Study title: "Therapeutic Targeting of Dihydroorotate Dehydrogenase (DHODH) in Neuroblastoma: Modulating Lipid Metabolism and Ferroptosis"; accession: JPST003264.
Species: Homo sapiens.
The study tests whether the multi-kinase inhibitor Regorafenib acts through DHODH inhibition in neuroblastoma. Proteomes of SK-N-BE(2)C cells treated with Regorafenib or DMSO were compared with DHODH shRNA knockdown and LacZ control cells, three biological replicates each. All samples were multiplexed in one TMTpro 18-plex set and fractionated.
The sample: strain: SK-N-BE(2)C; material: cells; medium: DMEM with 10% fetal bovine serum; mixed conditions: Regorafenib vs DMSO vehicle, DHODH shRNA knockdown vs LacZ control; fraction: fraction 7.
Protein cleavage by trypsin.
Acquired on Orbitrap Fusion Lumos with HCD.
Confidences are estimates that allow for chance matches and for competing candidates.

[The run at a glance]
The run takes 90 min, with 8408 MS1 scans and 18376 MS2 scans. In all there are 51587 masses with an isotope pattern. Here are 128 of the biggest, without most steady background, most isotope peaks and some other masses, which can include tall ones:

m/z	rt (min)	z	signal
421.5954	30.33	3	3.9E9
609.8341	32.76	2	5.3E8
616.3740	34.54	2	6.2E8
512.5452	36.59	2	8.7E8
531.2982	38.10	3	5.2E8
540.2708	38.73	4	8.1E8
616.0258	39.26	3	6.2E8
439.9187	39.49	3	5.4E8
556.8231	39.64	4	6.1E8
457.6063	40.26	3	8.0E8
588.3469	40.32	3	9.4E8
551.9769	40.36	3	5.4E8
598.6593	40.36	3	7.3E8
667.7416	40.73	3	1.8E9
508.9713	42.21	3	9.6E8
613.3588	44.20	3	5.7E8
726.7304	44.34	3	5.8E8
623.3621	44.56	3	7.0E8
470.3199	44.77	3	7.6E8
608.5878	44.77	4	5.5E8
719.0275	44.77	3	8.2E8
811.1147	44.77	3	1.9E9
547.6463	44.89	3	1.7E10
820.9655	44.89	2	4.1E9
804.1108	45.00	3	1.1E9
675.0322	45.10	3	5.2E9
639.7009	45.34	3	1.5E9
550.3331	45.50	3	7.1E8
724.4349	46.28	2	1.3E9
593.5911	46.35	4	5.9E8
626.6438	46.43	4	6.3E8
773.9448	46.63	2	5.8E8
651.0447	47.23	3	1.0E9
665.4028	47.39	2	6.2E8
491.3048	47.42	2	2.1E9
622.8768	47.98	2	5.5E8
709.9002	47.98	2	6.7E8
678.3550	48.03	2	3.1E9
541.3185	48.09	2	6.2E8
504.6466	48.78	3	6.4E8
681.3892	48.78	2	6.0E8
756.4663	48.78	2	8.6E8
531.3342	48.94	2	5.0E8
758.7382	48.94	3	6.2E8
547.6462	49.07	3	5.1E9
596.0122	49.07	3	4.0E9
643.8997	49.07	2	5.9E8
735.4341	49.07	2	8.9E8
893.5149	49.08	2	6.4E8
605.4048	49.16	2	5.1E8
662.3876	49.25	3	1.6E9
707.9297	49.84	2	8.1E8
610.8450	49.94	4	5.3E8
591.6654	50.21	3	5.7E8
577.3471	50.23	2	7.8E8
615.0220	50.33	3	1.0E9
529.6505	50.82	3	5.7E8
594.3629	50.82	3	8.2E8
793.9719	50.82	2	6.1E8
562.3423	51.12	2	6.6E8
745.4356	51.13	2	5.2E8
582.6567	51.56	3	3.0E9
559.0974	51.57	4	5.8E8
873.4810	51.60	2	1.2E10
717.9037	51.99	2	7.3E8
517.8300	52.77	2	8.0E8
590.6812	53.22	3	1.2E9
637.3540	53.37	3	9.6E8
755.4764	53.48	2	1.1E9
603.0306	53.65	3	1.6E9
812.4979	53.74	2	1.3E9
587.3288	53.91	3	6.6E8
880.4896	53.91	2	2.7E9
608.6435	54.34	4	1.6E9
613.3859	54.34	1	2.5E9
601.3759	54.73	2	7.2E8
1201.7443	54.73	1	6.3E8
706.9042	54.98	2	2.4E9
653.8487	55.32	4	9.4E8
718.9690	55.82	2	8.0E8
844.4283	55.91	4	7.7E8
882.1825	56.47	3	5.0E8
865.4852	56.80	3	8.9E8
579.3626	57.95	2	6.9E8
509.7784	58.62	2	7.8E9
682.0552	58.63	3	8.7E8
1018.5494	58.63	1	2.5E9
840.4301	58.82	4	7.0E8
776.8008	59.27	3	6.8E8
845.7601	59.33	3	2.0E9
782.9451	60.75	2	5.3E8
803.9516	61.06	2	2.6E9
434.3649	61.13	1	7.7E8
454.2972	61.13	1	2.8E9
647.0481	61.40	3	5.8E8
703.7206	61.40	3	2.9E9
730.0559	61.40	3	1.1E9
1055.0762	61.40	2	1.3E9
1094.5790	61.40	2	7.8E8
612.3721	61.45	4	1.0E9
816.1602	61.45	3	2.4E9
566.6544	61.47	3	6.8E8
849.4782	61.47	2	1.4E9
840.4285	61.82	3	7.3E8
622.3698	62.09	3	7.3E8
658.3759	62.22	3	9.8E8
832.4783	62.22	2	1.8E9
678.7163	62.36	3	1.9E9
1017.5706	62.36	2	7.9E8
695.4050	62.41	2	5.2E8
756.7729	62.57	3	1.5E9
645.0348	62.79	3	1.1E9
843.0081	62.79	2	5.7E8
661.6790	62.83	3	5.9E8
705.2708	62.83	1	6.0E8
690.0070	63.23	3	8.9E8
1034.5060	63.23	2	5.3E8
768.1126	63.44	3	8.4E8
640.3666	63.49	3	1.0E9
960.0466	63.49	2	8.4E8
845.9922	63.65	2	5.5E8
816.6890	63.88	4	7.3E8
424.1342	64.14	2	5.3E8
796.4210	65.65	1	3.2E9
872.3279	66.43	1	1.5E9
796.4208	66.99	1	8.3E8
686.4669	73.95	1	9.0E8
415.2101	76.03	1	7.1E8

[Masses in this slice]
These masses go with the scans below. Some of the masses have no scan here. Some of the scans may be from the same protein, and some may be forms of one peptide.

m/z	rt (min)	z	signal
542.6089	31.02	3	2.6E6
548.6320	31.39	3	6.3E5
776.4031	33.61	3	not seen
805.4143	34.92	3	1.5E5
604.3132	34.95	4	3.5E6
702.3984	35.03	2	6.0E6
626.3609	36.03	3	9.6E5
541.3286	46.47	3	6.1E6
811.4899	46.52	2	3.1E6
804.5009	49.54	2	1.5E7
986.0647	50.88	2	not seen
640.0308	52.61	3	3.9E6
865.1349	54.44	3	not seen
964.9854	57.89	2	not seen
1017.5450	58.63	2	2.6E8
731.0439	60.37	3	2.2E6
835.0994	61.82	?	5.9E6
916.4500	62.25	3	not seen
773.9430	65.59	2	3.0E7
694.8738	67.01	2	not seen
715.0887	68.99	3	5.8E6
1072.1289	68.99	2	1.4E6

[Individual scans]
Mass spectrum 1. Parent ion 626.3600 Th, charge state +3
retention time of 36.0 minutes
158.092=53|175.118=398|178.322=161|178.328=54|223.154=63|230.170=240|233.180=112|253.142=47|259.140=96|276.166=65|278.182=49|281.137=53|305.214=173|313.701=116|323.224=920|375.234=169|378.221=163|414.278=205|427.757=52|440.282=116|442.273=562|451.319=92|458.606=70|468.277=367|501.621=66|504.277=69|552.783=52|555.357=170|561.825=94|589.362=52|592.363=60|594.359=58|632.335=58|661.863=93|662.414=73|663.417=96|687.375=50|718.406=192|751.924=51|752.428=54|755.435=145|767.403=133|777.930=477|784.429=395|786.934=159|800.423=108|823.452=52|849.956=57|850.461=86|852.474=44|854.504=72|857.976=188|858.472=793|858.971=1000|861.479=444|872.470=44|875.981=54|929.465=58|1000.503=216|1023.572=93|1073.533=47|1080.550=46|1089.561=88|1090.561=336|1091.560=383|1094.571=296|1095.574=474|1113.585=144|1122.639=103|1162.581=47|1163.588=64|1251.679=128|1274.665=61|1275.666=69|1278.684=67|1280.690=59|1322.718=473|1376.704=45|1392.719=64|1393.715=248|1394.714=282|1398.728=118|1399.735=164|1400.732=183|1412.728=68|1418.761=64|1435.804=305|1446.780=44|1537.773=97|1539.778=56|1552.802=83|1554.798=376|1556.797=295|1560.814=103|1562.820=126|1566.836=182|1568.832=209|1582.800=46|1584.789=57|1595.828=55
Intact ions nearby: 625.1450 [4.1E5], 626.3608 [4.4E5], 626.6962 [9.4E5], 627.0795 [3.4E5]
Suggested sequence: [TMTpro]-HIAEAEVSK[TMTpro]ER (70%) or something else (30%)
What each peak is: 158.092 y1-17; 175.118 y1; 278.182 b2(2+); 305.214 cleaved tag; 313.701 b3(2+); 378.221 b4(2+); 414.278 a1; 442.273 b1; 555.357 b2; 561.825 y7(2+); 661.863 y9(2+); 718.406 y10(2+); 755.435 b4; 1122.639 y7; 1251.679 y8; 1322.718 y9; 1435.804 y10

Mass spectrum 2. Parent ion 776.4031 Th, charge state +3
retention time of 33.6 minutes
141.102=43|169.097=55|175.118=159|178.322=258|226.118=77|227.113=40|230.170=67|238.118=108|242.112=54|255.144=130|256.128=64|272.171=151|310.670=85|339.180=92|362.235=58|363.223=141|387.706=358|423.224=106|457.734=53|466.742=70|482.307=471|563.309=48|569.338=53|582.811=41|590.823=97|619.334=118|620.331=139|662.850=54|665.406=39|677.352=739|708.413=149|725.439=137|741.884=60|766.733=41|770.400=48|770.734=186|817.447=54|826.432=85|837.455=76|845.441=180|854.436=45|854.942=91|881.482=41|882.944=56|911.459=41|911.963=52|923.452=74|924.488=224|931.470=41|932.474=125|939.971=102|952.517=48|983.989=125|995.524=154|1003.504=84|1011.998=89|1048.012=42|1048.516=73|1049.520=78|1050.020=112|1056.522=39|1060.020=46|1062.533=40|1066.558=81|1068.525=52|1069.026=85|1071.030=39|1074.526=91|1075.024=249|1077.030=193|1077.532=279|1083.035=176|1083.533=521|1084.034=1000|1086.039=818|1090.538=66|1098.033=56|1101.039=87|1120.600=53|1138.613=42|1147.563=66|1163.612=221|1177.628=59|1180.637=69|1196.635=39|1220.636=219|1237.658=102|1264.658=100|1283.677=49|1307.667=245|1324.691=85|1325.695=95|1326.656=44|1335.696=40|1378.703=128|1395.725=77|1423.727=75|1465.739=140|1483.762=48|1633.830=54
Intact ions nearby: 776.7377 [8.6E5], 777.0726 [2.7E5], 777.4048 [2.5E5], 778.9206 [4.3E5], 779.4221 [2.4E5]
Suggested sequence: [TMTpro]-GSGGGGPASASGPAASESRPLPR (99%)
What each peak is: 141.102 int(PA-28); 169.097 int(PA); 175.118 y1; 226.118 int(GPA); 238.118 int(PAS-18); 242.112 int(SGP); 255.144 y2-17; 256.128 int(PAS); 272.171 y2; 362.235 b1; 363.223 y6(2+); 482.307 y4; 563.309 b4; 590.823 y11(2+); 619.334 y12(2+); 620.331 b5; 662.850 y13(2+); 677.352 b6; 708.413 y6-17; 725.439 y6; 741.884 y15(2+); 770.400 p-18(3+); 770.734 p-17(3+); 817.447 a8; 837.455 y7-17; 845.441 b8; 854.436 y18(2+); 854.942 y18(2+) 13C; 882.944 y19(2+); 911.459 y20(2+); 911.963 y20(2+) 13C; 923.452 b19(2+); 924.488 y8-17; 932.474 b9; 939.971 y21(2+); 995.524 y9-17; 1003.504 b10; 1066.558 y10-17; 1068.525 b22-17(2+); 1069.026 b22-17(2+) 13C; 1090.538 b11; 1147.563 b12; 1163.612 y11-17; 1180.637 y11; 1220.636 y12-17; 1237.658 y12; 1307.667 y13-17; 1324.691 y13; 1325.695 y13 13C; 1378.703 y14-17; 1395.725 y14; 1465.739 y15-17; 1633.830 y17-17

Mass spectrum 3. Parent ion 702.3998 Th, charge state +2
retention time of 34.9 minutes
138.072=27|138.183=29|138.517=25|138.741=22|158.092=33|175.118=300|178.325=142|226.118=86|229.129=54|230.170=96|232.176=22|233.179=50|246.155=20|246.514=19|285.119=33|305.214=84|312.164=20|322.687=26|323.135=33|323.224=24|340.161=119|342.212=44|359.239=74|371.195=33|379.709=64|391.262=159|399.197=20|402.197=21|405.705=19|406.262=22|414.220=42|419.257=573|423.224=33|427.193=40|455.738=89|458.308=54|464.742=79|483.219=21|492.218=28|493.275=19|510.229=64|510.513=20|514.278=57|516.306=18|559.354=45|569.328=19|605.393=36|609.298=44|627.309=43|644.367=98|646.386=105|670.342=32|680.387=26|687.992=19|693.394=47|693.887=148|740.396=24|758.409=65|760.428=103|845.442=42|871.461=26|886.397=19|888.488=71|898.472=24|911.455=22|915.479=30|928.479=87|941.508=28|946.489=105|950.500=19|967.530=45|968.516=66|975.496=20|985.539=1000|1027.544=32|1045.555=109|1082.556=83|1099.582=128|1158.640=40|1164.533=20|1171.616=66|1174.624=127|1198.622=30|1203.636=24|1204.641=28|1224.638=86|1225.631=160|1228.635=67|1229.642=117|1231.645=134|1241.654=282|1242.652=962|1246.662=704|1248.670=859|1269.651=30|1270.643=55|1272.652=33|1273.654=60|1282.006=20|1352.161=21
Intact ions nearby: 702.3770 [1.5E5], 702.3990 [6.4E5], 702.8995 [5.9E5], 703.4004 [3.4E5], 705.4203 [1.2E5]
Suggested sequence: [TMTpro]-NPQNSTVLAR (99%)
What each peak is: 158.092 y1-17; 175.118 y1; 229.129 y2-17; 246.155 y2; 305.214 cleaved tag; 340.161 int(PQN); 342.212 y3-17; 359.239 y3; 391.262 a1; 402.197 int(NSTV); 419.257 b1; 427.193 int(PQNS); 458.308 y4; 493.275 y9(2+); 516.306 b2; 559.354 y5; 627.309 int(PQNSTV); 644.367 b3; 646.386 y6; 693.394 p-18(2+); 693.887 p-17(2+); 740.396 b4-18; 758.409 b4; 760.428 y7; 845.442 b5; 871.461 y8-17; 888.488 y8; 928.479 b6-18; 946.489 b6; 967.530 y9-18; 968.516 y9-17; 985.539 y9; 1027.544 b7-18; 1045.555 b7; 1158.640 b8

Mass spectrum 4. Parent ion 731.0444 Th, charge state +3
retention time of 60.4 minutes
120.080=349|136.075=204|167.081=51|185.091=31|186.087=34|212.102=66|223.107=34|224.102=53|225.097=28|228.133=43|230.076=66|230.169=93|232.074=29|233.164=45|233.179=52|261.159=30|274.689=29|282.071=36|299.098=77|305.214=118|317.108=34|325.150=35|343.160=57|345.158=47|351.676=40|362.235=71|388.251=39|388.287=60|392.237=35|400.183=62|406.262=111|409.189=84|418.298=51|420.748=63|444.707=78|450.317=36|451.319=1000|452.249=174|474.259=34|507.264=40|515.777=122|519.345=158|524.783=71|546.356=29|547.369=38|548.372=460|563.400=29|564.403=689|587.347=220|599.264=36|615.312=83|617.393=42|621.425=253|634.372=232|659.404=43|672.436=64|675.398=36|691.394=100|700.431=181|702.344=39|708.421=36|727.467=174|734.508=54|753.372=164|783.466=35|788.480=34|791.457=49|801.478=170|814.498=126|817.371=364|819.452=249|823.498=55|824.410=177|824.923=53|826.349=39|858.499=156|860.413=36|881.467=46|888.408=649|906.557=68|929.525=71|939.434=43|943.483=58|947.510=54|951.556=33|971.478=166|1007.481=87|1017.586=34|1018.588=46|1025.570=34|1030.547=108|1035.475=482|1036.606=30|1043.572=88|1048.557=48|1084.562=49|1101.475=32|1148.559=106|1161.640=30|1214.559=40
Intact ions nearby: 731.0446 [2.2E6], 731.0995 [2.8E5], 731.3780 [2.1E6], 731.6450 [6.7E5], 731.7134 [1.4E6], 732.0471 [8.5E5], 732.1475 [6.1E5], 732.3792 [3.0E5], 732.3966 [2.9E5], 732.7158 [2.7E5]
Suggested sequence: [TMTpro]-M[Oxidation]YSDAFLNDSYLK[TMTpro] (99%)
What each peak is: 120.080 imm F; 136.075 imm Y; 228.133 int(LN); 230.076 int(ND); 233.164 int(FL-28); 261.159 int(FL); 299.098 int(NDS-18); 305.214 cleaved tag; 317.108 int(NDS); 343.160 int(LND); 451.319 y1; 452.249 b1; 564.403 y2; 615.312 b2; 702.344 b3; 727.467 y3; 753.372 b4-64; 814.498 y4; 817.371 b4; 824.410 b5-64; 860.413 a5; 888.408 b5; 929.525 y5; 971.478 b6-64; 1007.481 a6; 1035.475 b6; 1043.572 y6; 1084.562 b7-64; 1148.559 b7

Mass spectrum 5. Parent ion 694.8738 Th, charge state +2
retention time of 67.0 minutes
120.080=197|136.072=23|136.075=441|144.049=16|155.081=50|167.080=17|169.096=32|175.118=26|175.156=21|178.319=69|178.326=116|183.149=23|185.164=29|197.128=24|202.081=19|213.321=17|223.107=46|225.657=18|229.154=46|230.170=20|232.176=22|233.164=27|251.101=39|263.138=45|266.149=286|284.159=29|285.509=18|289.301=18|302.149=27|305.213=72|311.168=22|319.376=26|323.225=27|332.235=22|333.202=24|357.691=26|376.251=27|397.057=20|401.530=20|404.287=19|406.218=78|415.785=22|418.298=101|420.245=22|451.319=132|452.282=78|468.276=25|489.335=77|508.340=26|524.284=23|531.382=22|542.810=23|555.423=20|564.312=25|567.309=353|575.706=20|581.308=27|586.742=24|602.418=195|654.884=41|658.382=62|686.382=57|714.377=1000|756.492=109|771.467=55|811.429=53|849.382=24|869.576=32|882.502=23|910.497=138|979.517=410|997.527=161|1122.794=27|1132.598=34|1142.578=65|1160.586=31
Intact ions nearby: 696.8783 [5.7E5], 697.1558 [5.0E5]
Suggested sequence: [TMTpro]-FDFPVSYLP (99%)
What each peak is: 120.080 imm F; 136.075 imm Y; 197.128 int(PV); 223.107 int(SY-28); 229.154 y2; 251.101 int(SY); 266.149 int(PVS-18); 284.159 int(PVS); 305.213 cleaved tag; 452.282 b1; 567.309 b2; 686.382 a3; 714.377 b3; 811.429 b4; 882.502 a5; 910.497 b5; 979.517 b6-18; 997.527 b6; 1132.598 a7; 1142.578 b7-18; 1160.586 b7

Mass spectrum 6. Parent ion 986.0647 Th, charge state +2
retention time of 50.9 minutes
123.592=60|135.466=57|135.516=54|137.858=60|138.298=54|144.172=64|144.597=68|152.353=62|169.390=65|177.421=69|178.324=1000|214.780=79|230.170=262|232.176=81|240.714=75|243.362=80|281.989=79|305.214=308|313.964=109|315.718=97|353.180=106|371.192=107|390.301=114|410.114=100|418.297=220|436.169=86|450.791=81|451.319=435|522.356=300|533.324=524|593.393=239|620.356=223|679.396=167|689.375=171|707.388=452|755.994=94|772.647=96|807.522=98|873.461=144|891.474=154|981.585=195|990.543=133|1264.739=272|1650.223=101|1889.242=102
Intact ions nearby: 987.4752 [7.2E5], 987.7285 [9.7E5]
Suggested sequence: [TMTpro]-LDSSPSVSSTLAAK[TMTpro] (99%)
What each peak is: 305.214 cleaved tag; 371.192 int(SPSV); 390.301 a1; 418.297 b1; 451.319 y1; 522.356 y2; 533.324 b2; 593.393 y3; 620.356 b3; 679.396 a4; 689.375 b4-18; 707.388 b4; 807.522 y5; 873.461 b6-18; 891.474 b6; 981.585 y7; 990.543 b7; 1264.739 y10

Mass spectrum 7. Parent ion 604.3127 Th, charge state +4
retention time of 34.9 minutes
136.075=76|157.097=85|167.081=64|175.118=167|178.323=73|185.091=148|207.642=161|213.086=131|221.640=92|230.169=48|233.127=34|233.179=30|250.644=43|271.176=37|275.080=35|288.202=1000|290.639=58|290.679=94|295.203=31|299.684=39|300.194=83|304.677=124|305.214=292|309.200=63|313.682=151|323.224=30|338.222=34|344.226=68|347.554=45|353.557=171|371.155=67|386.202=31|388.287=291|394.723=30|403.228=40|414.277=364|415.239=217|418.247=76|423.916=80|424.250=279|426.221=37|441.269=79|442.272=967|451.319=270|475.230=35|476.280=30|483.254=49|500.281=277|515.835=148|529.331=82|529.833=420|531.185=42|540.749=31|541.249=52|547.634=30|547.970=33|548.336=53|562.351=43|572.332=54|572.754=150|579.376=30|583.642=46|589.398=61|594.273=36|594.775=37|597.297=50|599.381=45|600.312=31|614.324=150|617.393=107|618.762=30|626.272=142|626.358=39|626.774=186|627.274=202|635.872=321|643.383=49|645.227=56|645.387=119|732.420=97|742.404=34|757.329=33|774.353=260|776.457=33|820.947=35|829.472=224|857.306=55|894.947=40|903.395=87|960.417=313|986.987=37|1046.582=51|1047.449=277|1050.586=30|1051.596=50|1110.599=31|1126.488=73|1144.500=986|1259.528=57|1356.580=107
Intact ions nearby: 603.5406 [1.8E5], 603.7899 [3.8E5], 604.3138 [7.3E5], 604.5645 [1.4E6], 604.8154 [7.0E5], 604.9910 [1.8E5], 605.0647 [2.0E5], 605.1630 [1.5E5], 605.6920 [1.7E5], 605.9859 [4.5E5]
Suggested sequence: [TMTpro]-HPSK[TMTpro]PDPSGEC[Carbamidomethyl]NPDLR (99%)
What each peak is: 157.097 int(PS-28); 167.081 int(PS-18); 175.118 y1; 185.091 int(PS); 213.086 int(PD); 221.640 b1(2+); 250.644 y4(2+); 271.176 y2-17; 275.080 int(C[Carbamidomethyl]N); 288.202 y2; 304.677 b3-18(2+); 305.214 cleaved tag; 313.682 b3(2+); 353.557 b4(3+); 371.155 int(PSGE); 386.202 y3-17; 403.228 y3; 414.277 a1; 424.250 b6(3+); 442.272 b1; 483.254 y4-17; 500.281 y4; 529.833 b4(2+); 531.185 int(PSGEC[Carbamidomethyl]); 547.634 b10(3+); 547.970 b10(3+) 13C; 572.754 y10(2+); 597.297 y5-17; 599.381 int(PSK[TMTpro]-18); 614.324 y5; 617.393 int(PSK[TMTpro]); 626.358 b3; 635.872 b6(2+); 645.227 int(PSGEC[Carbamidomethyl]N); 645.387 int(K[TMTpro]PD); 732.420 int(SK[TMTpro]PD); 757.329 y6-17; 774.353 y6; 820.947 b10(2+); 829.472 int(PSK[TMTpro]PD); 894.947 y13(2+); 903.395 y7; 960.417 y8; 986.987 y15(2+); 1047.449 y9; 1126.488 y10-18; 1144.500 y10; 1259.528 y11; 1356.580 y12

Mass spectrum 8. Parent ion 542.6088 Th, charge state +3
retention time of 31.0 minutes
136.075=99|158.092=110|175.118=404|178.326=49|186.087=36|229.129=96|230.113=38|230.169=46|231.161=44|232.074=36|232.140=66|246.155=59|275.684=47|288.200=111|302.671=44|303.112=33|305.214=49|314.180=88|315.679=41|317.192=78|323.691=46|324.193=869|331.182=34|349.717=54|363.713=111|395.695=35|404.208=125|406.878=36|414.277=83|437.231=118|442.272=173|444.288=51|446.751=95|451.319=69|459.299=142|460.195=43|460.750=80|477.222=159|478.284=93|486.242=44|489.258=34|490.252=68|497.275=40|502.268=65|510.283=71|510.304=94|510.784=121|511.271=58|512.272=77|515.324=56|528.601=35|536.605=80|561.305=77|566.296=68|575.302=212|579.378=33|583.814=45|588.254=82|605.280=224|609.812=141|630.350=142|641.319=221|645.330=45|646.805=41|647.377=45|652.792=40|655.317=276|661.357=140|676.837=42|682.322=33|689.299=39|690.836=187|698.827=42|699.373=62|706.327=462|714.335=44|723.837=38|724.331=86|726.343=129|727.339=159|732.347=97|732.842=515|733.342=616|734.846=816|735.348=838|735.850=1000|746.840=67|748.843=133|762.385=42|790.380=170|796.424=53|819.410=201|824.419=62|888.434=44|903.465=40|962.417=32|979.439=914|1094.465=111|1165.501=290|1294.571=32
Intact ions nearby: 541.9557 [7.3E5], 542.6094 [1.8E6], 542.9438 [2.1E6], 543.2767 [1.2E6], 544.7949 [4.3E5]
Suggested sequence: [TMTpro]-RADC[Carbamidomethyl]LTQC[Carbamidomethyl]AAR (99%)
What each peak is: 158.092 y1-17; 175.118 y1; 229.129 y2-17; 230.113 int(TQ); 231.161 b1(2+); 232.074 int(C[Carbamidomethyl]A); 246.155 y2; 303.112 int(C[Carbamidomethyl]AA); 305.214 cleaved tag; 315.679 b3-17(2+); 317.192 y3; 324.193 b3(2+); 395.695 b4-17(2+); 404.208 b4(2+); 460.195 y4-17; 460.750 b5(2+); 477.222 y4; 502.268 b6-18(2+); 511.271 b6(2+); 515.324 b2-17; 536.605 p-18(3+); 566.296 b7-18(2+); 575.302 b7(2+); 588.254 y5-17; 605.280 y5; 630.350 b3-17; 646.805 b8-17(2+); 647.377 b3; 655.317 b8(2+); 682.322 b9-17(2+); 689.299 y6-17; 690.836 b9(2+); 706.327 y6; 790.380 b4-17; 819.410 y7; 903.465 b5-17; 962.417 y8-17; 979.439 y8; 1094.465 y9; 1165.501 y10

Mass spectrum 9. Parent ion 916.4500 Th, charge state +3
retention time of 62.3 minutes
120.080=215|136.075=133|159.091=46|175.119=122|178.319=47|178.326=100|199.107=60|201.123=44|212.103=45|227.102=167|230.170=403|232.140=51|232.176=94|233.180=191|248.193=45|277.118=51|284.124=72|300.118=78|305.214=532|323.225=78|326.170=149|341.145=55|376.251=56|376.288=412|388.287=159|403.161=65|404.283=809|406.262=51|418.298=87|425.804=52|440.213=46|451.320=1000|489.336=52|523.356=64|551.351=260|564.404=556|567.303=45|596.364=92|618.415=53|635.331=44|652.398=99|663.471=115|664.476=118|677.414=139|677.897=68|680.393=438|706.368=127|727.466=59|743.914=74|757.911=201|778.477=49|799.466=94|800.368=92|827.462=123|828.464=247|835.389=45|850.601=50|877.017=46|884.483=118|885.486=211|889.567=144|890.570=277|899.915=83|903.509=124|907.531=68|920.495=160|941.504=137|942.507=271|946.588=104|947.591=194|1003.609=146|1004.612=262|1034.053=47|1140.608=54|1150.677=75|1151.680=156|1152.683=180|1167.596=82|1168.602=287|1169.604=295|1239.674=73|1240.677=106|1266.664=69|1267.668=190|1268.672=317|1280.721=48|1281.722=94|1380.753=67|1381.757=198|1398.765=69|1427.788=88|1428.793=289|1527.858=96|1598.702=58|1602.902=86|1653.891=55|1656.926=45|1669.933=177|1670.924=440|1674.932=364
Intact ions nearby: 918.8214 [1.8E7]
Suggested sequence: [TMTpro]-TLGTPEFVTATEC[Carbamidomethyl]VHYFEWR (90%)
What each peak is: 120.080 imm F; 136.075 imm Y; 159.091 imm W; 175.119 y1; 305.214 cleaved tag; 406.262 b1; 677.414 b4; 800.368 y5; 903.509 b6; 1598.702 y12

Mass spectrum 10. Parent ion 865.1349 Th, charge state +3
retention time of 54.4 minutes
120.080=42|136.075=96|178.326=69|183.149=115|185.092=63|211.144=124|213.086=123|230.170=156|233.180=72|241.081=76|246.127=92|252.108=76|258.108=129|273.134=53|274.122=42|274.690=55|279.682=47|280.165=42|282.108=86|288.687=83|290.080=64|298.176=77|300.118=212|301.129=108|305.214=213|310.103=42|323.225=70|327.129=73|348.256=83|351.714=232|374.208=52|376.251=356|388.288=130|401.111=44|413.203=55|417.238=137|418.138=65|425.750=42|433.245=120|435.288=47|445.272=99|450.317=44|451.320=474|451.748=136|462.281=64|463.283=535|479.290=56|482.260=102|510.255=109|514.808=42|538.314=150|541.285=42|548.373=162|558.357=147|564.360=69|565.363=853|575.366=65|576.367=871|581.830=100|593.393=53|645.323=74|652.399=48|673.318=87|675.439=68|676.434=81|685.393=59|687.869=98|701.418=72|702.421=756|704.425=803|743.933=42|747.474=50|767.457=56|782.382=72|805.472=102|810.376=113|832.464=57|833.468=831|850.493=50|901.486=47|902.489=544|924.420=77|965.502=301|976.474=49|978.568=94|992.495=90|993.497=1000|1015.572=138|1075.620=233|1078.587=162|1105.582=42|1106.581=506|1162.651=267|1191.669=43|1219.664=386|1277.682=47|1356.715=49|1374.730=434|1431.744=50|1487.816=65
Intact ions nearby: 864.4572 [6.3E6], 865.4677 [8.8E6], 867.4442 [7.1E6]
Suggested sequence: [TMTpro]-ASIQEC[Carbamidomethyl]ILPDSPLYHNK[TMTpro] (99%)
What each peak is: 136.075 imm Y; 183.149 int(LP-28); 185.092 int(SP); 211.144 int(LP); 213.086 int(PD); 246.127 int(C[Carbamidomethyl]I-28); 252.108 int(HN); 258.108 int(QE); 273.134 int(YH-28); 274.122 int(C[Carbamidomethyl]I); 280.165 int(SPL-18); 282.108 int(PDS-18); 290.080 int(EC[Carbamidomethyl]); 298.176 int(SPL); 300.118 int(PDS); 301.129 int(YH); 305.214 cleaved tag; 348.256 a1; 351.714 y3(2+); 374.208 int(PLY); 376.251 b1; 413.203 int(LPDS); 418.138 int(QEC[Carbamidomethyl]); 433.245 y4(2+); 435.288 a2; 445.272 b2-18; 451.320 y1; 463.283 b2; 510.255 int(PDSPL); 538.314 y6(2+); 548.373 a3; 558.357 b3-18; 565.363 y2; 576.367 b3; 581.830 y7(2+); 673.318 int(PDSPLY); 676.434 a4; 685.393 y3-17; 687.869 y9(2+); 702.421 y3; 704.425 b4; 805.472 a5; 833.468 b5; 965.502 a6; 976.474 b6-17; 978.568 y5; 993.497 b6; 1075.620 y6; 1078.587 a7; 1106.581 b7; 1162.651 y7; 1191.669 a8; 1219.664 b8; 1277.682 y8; 1356.715 y9-18; 1374.730 y9; 1431.744 b10; 1487.816 y10

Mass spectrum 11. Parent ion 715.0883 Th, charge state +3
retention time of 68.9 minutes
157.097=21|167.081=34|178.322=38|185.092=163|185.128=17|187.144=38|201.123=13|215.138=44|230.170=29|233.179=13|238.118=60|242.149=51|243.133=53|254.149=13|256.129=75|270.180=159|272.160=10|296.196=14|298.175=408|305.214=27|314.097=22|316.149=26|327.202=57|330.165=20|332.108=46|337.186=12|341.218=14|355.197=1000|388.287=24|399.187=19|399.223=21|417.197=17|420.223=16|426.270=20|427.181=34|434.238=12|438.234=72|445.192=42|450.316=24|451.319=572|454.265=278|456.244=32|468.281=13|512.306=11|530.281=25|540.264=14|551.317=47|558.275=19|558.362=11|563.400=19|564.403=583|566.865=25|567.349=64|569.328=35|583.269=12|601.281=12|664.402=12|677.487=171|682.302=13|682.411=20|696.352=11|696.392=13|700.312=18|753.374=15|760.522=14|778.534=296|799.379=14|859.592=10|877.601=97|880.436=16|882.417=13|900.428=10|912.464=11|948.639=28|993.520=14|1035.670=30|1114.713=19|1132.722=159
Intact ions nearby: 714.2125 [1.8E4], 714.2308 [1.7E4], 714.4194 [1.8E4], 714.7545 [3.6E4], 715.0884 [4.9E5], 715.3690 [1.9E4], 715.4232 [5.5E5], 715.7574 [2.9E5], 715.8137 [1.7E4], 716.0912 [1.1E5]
Suggested sequence: [Acetyl]-AALGVLESDLPSAVTLLK[TMTpro] (99%)
What each peak is: 157.097 a2; 167.081 b2-18; 185.092 b2; 185.128 int(AL); 187.144 int(TL-28); 201.123 int(VT); 215.138 int(TL); 238.118 int(PSA-18); 242.149 int(ALG); 243.133 int(LE); 254.149 int(AVT-18); 256.129 int(PSA); 270.180 a3; 272.160 int(AVT); 298.175 b3; 305.214 cleaved tag; 314.097 int(ESD-18); 316.149 int(SDL); 327.202 a4; 330.165 int(LES); 332.108 int(ESD); 337.186 b4-18; 341.218 int(ALGV); 355.197 b4; 399.223 int(GVLE); 426.270 a5; 445.192 int(LESD); 451.319 y1; 454.265 b5; 456.244 int(PSAVT); 564.403 y2; 566.865 y8(2+); 567.349 b6; 569.328 int(PSAVTL); 677.487 y3; 696.392 b7; 760.522 y4-18; 778.534 y4; 859.592 y5-18; 877.601 y5; 880.436 b9-18; 948.639 y6; 993.520 b10-18; 1035.670 y7; 1114.713 y8-18; 1132.722 y8

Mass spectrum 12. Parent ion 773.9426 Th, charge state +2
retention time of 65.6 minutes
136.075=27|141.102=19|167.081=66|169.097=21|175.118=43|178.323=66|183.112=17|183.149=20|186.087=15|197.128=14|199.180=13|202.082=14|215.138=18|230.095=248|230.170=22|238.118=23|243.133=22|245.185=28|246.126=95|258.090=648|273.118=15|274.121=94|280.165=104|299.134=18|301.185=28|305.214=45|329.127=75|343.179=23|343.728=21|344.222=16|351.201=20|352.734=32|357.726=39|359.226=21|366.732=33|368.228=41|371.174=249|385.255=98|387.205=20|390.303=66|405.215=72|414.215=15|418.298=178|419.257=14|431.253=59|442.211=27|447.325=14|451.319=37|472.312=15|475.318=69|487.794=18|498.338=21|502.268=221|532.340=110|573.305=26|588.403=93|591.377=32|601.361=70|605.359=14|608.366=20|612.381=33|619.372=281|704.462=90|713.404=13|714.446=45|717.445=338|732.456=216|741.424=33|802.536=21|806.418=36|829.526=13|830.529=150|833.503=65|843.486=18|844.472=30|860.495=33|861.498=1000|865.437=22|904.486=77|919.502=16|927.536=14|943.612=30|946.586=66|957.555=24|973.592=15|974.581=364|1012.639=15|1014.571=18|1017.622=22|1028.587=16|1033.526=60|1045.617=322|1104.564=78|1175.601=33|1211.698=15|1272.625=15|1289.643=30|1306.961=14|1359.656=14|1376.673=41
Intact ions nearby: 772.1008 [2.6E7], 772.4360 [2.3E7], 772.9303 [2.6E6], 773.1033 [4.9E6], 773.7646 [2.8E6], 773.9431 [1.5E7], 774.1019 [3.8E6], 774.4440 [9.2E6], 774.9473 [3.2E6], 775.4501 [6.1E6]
Suggested sequence: [TMTpro]-INSIEIAPC[Carbamidomethyl]LL (99%)
What each peak is: 141.102 int(AP-28); 169.097 int(AP); 202.082 int(NS); 215.138 int(IE-28); 230.095 int(PC[Carbamidomethyl]-28); 243.133 int(IE); 245.185 y2; 246.126 int(C[Carbamidomethyl]L-28); 258.090 int(PC[Carbamidomethyl]); 274.121 int(C[Carbamidomethyl]L); 305.214 cleaved tag; 329.127 int(APC[Carbamidomethyl]); 371.174 int(PC[Carbamidomethyl]L); 387.205 y3-18; 390.303 a1; 405.215 y3; 418.298 b1; 442.211 int(IAPC[Carbamidomethyl]); 502.268 y4; 532.340 b2; 573.305 y5; 591.377 a3; 601.361 b3-18; 619.372 b3; 704.462 a4; 714.446 b4-18; 732.456 b4; 833.503 a5; 843.486 b5-18; 844.472 b5-17; 861.498 b5; 946.586 a6; 957.555 b6-17; 974.581 b6; 1017.622 a7; 1028.587 b7-17; 1045.617 b7

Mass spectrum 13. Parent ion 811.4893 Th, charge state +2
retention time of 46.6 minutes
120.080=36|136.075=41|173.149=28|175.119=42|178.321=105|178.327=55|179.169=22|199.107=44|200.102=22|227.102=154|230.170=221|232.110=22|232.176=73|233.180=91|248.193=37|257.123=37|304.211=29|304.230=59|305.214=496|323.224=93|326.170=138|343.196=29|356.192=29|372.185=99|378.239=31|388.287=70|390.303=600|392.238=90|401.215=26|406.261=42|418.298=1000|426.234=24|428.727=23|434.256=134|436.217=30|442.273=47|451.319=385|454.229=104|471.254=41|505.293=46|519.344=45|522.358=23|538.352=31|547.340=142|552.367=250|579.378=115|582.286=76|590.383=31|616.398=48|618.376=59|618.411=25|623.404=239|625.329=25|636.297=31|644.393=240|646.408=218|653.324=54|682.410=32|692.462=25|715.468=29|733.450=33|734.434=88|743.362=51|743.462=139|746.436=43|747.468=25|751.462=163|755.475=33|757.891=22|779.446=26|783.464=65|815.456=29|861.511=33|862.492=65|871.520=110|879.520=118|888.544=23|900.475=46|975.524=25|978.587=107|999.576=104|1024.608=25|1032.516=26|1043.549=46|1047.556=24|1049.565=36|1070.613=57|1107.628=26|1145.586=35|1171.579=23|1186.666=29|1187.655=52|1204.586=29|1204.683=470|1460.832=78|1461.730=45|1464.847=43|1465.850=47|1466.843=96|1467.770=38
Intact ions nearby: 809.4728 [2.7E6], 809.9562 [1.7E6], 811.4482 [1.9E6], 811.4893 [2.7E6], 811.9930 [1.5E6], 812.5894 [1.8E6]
Suggested sequence: [TMTpro]-LPEVQQATK[TMTpro] (99%)
What each peak is: 199.107 int(PE-28); 200.102 int(QA); 227.102 int(PE); 257.123 int(QQ); 305.214 cleaved tag; 326.170 int(PEV); 356.192 int(VQQ); 390.303 a1; 418.298 b1; 451.319 y1; 454.229 int(PEVQ); 552.367 y2; 582.286 int(PEVQQ); 616.398 a3; 623.404 y3; 644.393 b3; 653.324 int(PEVQQA); 715.468 a4; 733.450 y4-18; 734.434 y4-17; 743.462 b4; 751.462 y4; 861.511 y5-18; 862.492 y5-17; 871.520 b5; 879.520 y5; 978.587 y6; 999.576 b6; 1070.613 b7; 1107.628 y7; 1186.666 y8-18; 1187.655 y8-17; 1204.683 y8

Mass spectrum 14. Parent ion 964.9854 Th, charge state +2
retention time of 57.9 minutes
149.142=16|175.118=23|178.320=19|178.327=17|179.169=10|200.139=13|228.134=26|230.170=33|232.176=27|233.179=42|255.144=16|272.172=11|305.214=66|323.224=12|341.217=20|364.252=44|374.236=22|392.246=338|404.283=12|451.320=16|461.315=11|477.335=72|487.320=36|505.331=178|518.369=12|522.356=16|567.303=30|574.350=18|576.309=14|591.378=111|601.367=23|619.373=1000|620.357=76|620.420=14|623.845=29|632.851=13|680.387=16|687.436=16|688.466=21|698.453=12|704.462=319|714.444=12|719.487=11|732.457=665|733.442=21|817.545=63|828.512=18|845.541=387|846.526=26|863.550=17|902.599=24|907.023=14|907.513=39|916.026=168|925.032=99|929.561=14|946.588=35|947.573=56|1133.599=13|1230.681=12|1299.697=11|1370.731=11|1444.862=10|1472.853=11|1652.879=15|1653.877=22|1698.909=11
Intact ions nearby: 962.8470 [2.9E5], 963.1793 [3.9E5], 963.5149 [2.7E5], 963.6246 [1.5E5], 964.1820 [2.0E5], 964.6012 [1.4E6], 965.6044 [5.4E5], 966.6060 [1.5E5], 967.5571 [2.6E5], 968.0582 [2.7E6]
Suggested sequence: unidentified

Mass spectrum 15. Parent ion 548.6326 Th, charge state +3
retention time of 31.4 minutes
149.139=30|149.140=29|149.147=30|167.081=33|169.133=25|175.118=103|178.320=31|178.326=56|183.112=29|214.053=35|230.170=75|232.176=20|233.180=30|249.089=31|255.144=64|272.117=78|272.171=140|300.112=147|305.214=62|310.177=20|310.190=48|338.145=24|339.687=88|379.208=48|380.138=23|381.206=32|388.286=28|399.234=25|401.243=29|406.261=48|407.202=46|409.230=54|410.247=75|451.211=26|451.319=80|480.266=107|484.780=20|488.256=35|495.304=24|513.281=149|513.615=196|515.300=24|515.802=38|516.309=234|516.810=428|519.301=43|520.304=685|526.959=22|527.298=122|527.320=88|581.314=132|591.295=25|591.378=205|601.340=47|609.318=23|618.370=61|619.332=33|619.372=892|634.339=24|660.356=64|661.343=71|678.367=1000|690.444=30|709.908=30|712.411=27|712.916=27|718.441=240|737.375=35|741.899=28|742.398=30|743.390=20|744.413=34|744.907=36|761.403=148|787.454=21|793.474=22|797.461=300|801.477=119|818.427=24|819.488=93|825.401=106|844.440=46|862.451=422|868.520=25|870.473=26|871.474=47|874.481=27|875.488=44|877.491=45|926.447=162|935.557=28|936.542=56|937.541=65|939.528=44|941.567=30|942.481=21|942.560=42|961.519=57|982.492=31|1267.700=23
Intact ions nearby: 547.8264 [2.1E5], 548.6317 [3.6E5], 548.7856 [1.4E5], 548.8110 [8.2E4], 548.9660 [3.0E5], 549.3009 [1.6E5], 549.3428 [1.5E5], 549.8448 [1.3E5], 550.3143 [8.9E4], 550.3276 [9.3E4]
Suggested sequence: [TMTpro]-TNVVTM[Oxidation]PTAHPR (99%)
What each peak is: 175.118 y1; 249.089 int(TM[Oxidation]); 255.144 y2-17; 272.171 y2; 305.214 cleaved tag; 339.687 y6(2+); 406.261 b1; 407.202 int(PTAH); 409.230 y3; 480.266 y4; 520.304 b2; 527.298 p-64(3+); 581.314 y5; 591.378 a3; 619.372 b3; 660.356 y6-18; 661.343 y6-17; 678.367 y6; 690.444 a4; 718.441 b4; 761.403 y7-64; 801.477 b5-18; 819.488 b5; 825.401 y7; 862.451 y8-64; 926.447 y8; 961.519 y9-64

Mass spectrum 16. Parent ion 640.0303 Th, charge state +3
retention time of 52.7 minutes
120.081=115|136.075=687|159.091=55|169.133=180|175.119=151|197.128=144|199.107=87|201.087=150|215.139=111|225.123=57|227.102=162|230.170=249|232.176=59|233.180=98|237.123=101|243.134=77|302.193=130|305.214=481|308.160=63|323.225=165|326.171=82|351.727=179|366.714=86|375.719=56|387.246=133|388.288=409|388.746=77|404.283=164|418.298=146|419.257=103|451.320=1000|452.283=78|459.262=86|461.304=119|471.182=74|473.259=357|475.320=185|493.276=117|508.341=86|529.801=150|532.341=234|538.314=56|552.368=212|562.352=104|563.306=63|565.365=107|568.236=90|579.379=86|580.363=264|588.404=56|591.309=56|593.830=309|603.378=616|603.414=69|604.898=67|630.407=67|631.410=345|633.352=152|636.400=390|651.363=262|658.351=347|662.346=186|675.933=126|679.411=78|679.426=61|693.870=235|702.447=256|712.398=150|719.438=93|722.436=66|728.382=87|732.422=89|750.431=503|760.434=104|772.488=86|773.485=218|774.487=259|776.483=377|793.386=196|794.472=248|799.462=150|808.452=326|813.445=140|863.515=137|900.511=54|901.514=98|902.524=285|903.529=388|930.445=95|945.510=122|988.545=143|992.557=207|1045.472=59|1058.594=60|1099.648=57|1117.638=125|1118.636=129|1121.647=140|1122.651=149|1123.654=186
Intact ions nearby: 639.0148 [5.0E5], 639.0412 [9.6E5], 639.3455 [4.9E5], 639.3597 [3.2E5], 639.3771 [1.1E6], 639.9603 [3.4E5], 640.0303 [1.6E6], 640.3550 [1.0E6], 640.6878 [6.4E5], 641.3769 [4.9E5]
Suggested sequence: [TMTpro]-TASSVIELTC[Carbamidomethyl]TK[TMTpro] (99%)
What each peak is: 305.214 cleaved tag; 451.320 y1; 552.368 y2; 633.352 b4-18; 651.363 b4; 712.398 y3; 722.436 a5; 732.422 b5-18; 750.431 b5; 813.445 y4; 863.515 b6; 992.557 b7
Probable second peptide in the scan: [TMTpro]-MGPLGLDHMASSIER/3 at m/z 640.00, with 175.119 y1; 493.276 b2; 591.309 y5; 662.346 y6; 760.434 b5; 793.386 y7; 930.445 y8; 988.545 b7; 1045.472 y9

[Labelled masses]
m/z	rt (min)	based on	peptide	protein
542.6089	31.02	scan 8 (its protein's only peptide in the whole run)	[TMTpro]-RADC[Carbamidomethyl]LTQC[Carbamidomethyl]AAR	P3H3 (rests on one peptide)
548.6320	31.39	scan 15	[TMTpro]-TNVVTM[Oxidation]PTAHPR	TCOF1
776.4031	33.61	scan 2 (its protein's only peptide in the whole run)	[TMTpro]-GSGGGGPASASGPAASESRPLPR	TAF6L (rests on one peptide)
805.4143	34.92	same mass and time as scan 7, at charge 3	[TMTpro]-HPSK[TMTpro]PDPSGEC[Carbamidomethyl]NPDLR	RBBP4
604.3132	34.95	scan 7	[TMTpro]-HPSK[TMTpro]PDPSGEC[Carbamidomethyl]NPDLR	RBBP4
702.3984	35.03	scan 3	[TMTpro]-NPQNSTVLAR	TCOF1
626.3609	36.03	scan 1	[TMTpro]-HIAEAEVSK[TMTpro]ER (uncertain)	-
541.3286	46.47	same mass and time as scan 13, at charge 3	[TMTpro]-LPEVQQATK[TMTpro]	TCOF1
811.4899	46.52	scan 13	[TMTpro]-LPEVQQATK[TMTpro]	TCOF1
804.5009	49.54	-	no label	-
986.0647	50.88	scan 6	[TMTpro]-LDSSPSVSSTLAAK[TMTpro]	TCOF1
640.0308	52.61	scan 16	[TMTpro]-TASSVIELTC[Carbamidomethyl]TK[TMTpro]	IGF2R
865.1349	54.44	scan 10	[TMTpro]-ASIQEC[Carbamidomethyl]ILPDSPLYHNK[TMTpro]	SMPD4
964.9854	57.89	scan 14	no label	-
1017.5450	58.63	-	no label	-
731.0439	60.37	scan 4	[TMTpro]-M[Oxidation]YSDAFLNDSYLK[TMTpro]	STAG1 (or a close relative)
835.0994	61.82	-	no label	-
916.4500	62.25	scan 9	[TMTpro]-TLGTPEFVTATEC[Carbamidomethyl]VHYFEWR	IGF2R
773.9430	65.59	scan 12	[TMTpro]-INSIEIAPC[Carbamidomethyl]LL	MRPL21
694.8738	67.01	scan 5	[TMTpro]-FDFPVSYLP	SMPD4
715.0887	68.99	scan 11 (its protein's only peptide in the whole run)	[Acetyl]-AALGVLESDLPSAVTLLK[TMTpro]	NGDN (rests on one peptide)
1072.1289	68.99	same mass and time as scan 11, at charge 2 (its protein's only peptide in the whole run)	[Acetyl]-AALGVLESDLPSAVTLLK[TMTpro]	NGDN (rests on one peptide)

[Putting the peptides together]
- Scans 3, 6, 13 and 15: 4 peptides of Treacle protein (TCOF1, Q13428). These scans cover residues 833-842, 1019-1030, 1130-1138 and 1225-1238 of its 1488 residues.
- Scans 5 and 10: 2 peptides of Sphingomyelin phosphodiesterase 4 (SMPD4, Q9NXE4). These scans cover residues 146-154 and 159-175 of its 866 residues.
- Scans 9 and 16: 2 peptides of Cation-independent mannose-6-phosphate receptor (IGF2R, P11717). These scans cover residues 137-156 and 2087-2098 of its 2491 residues.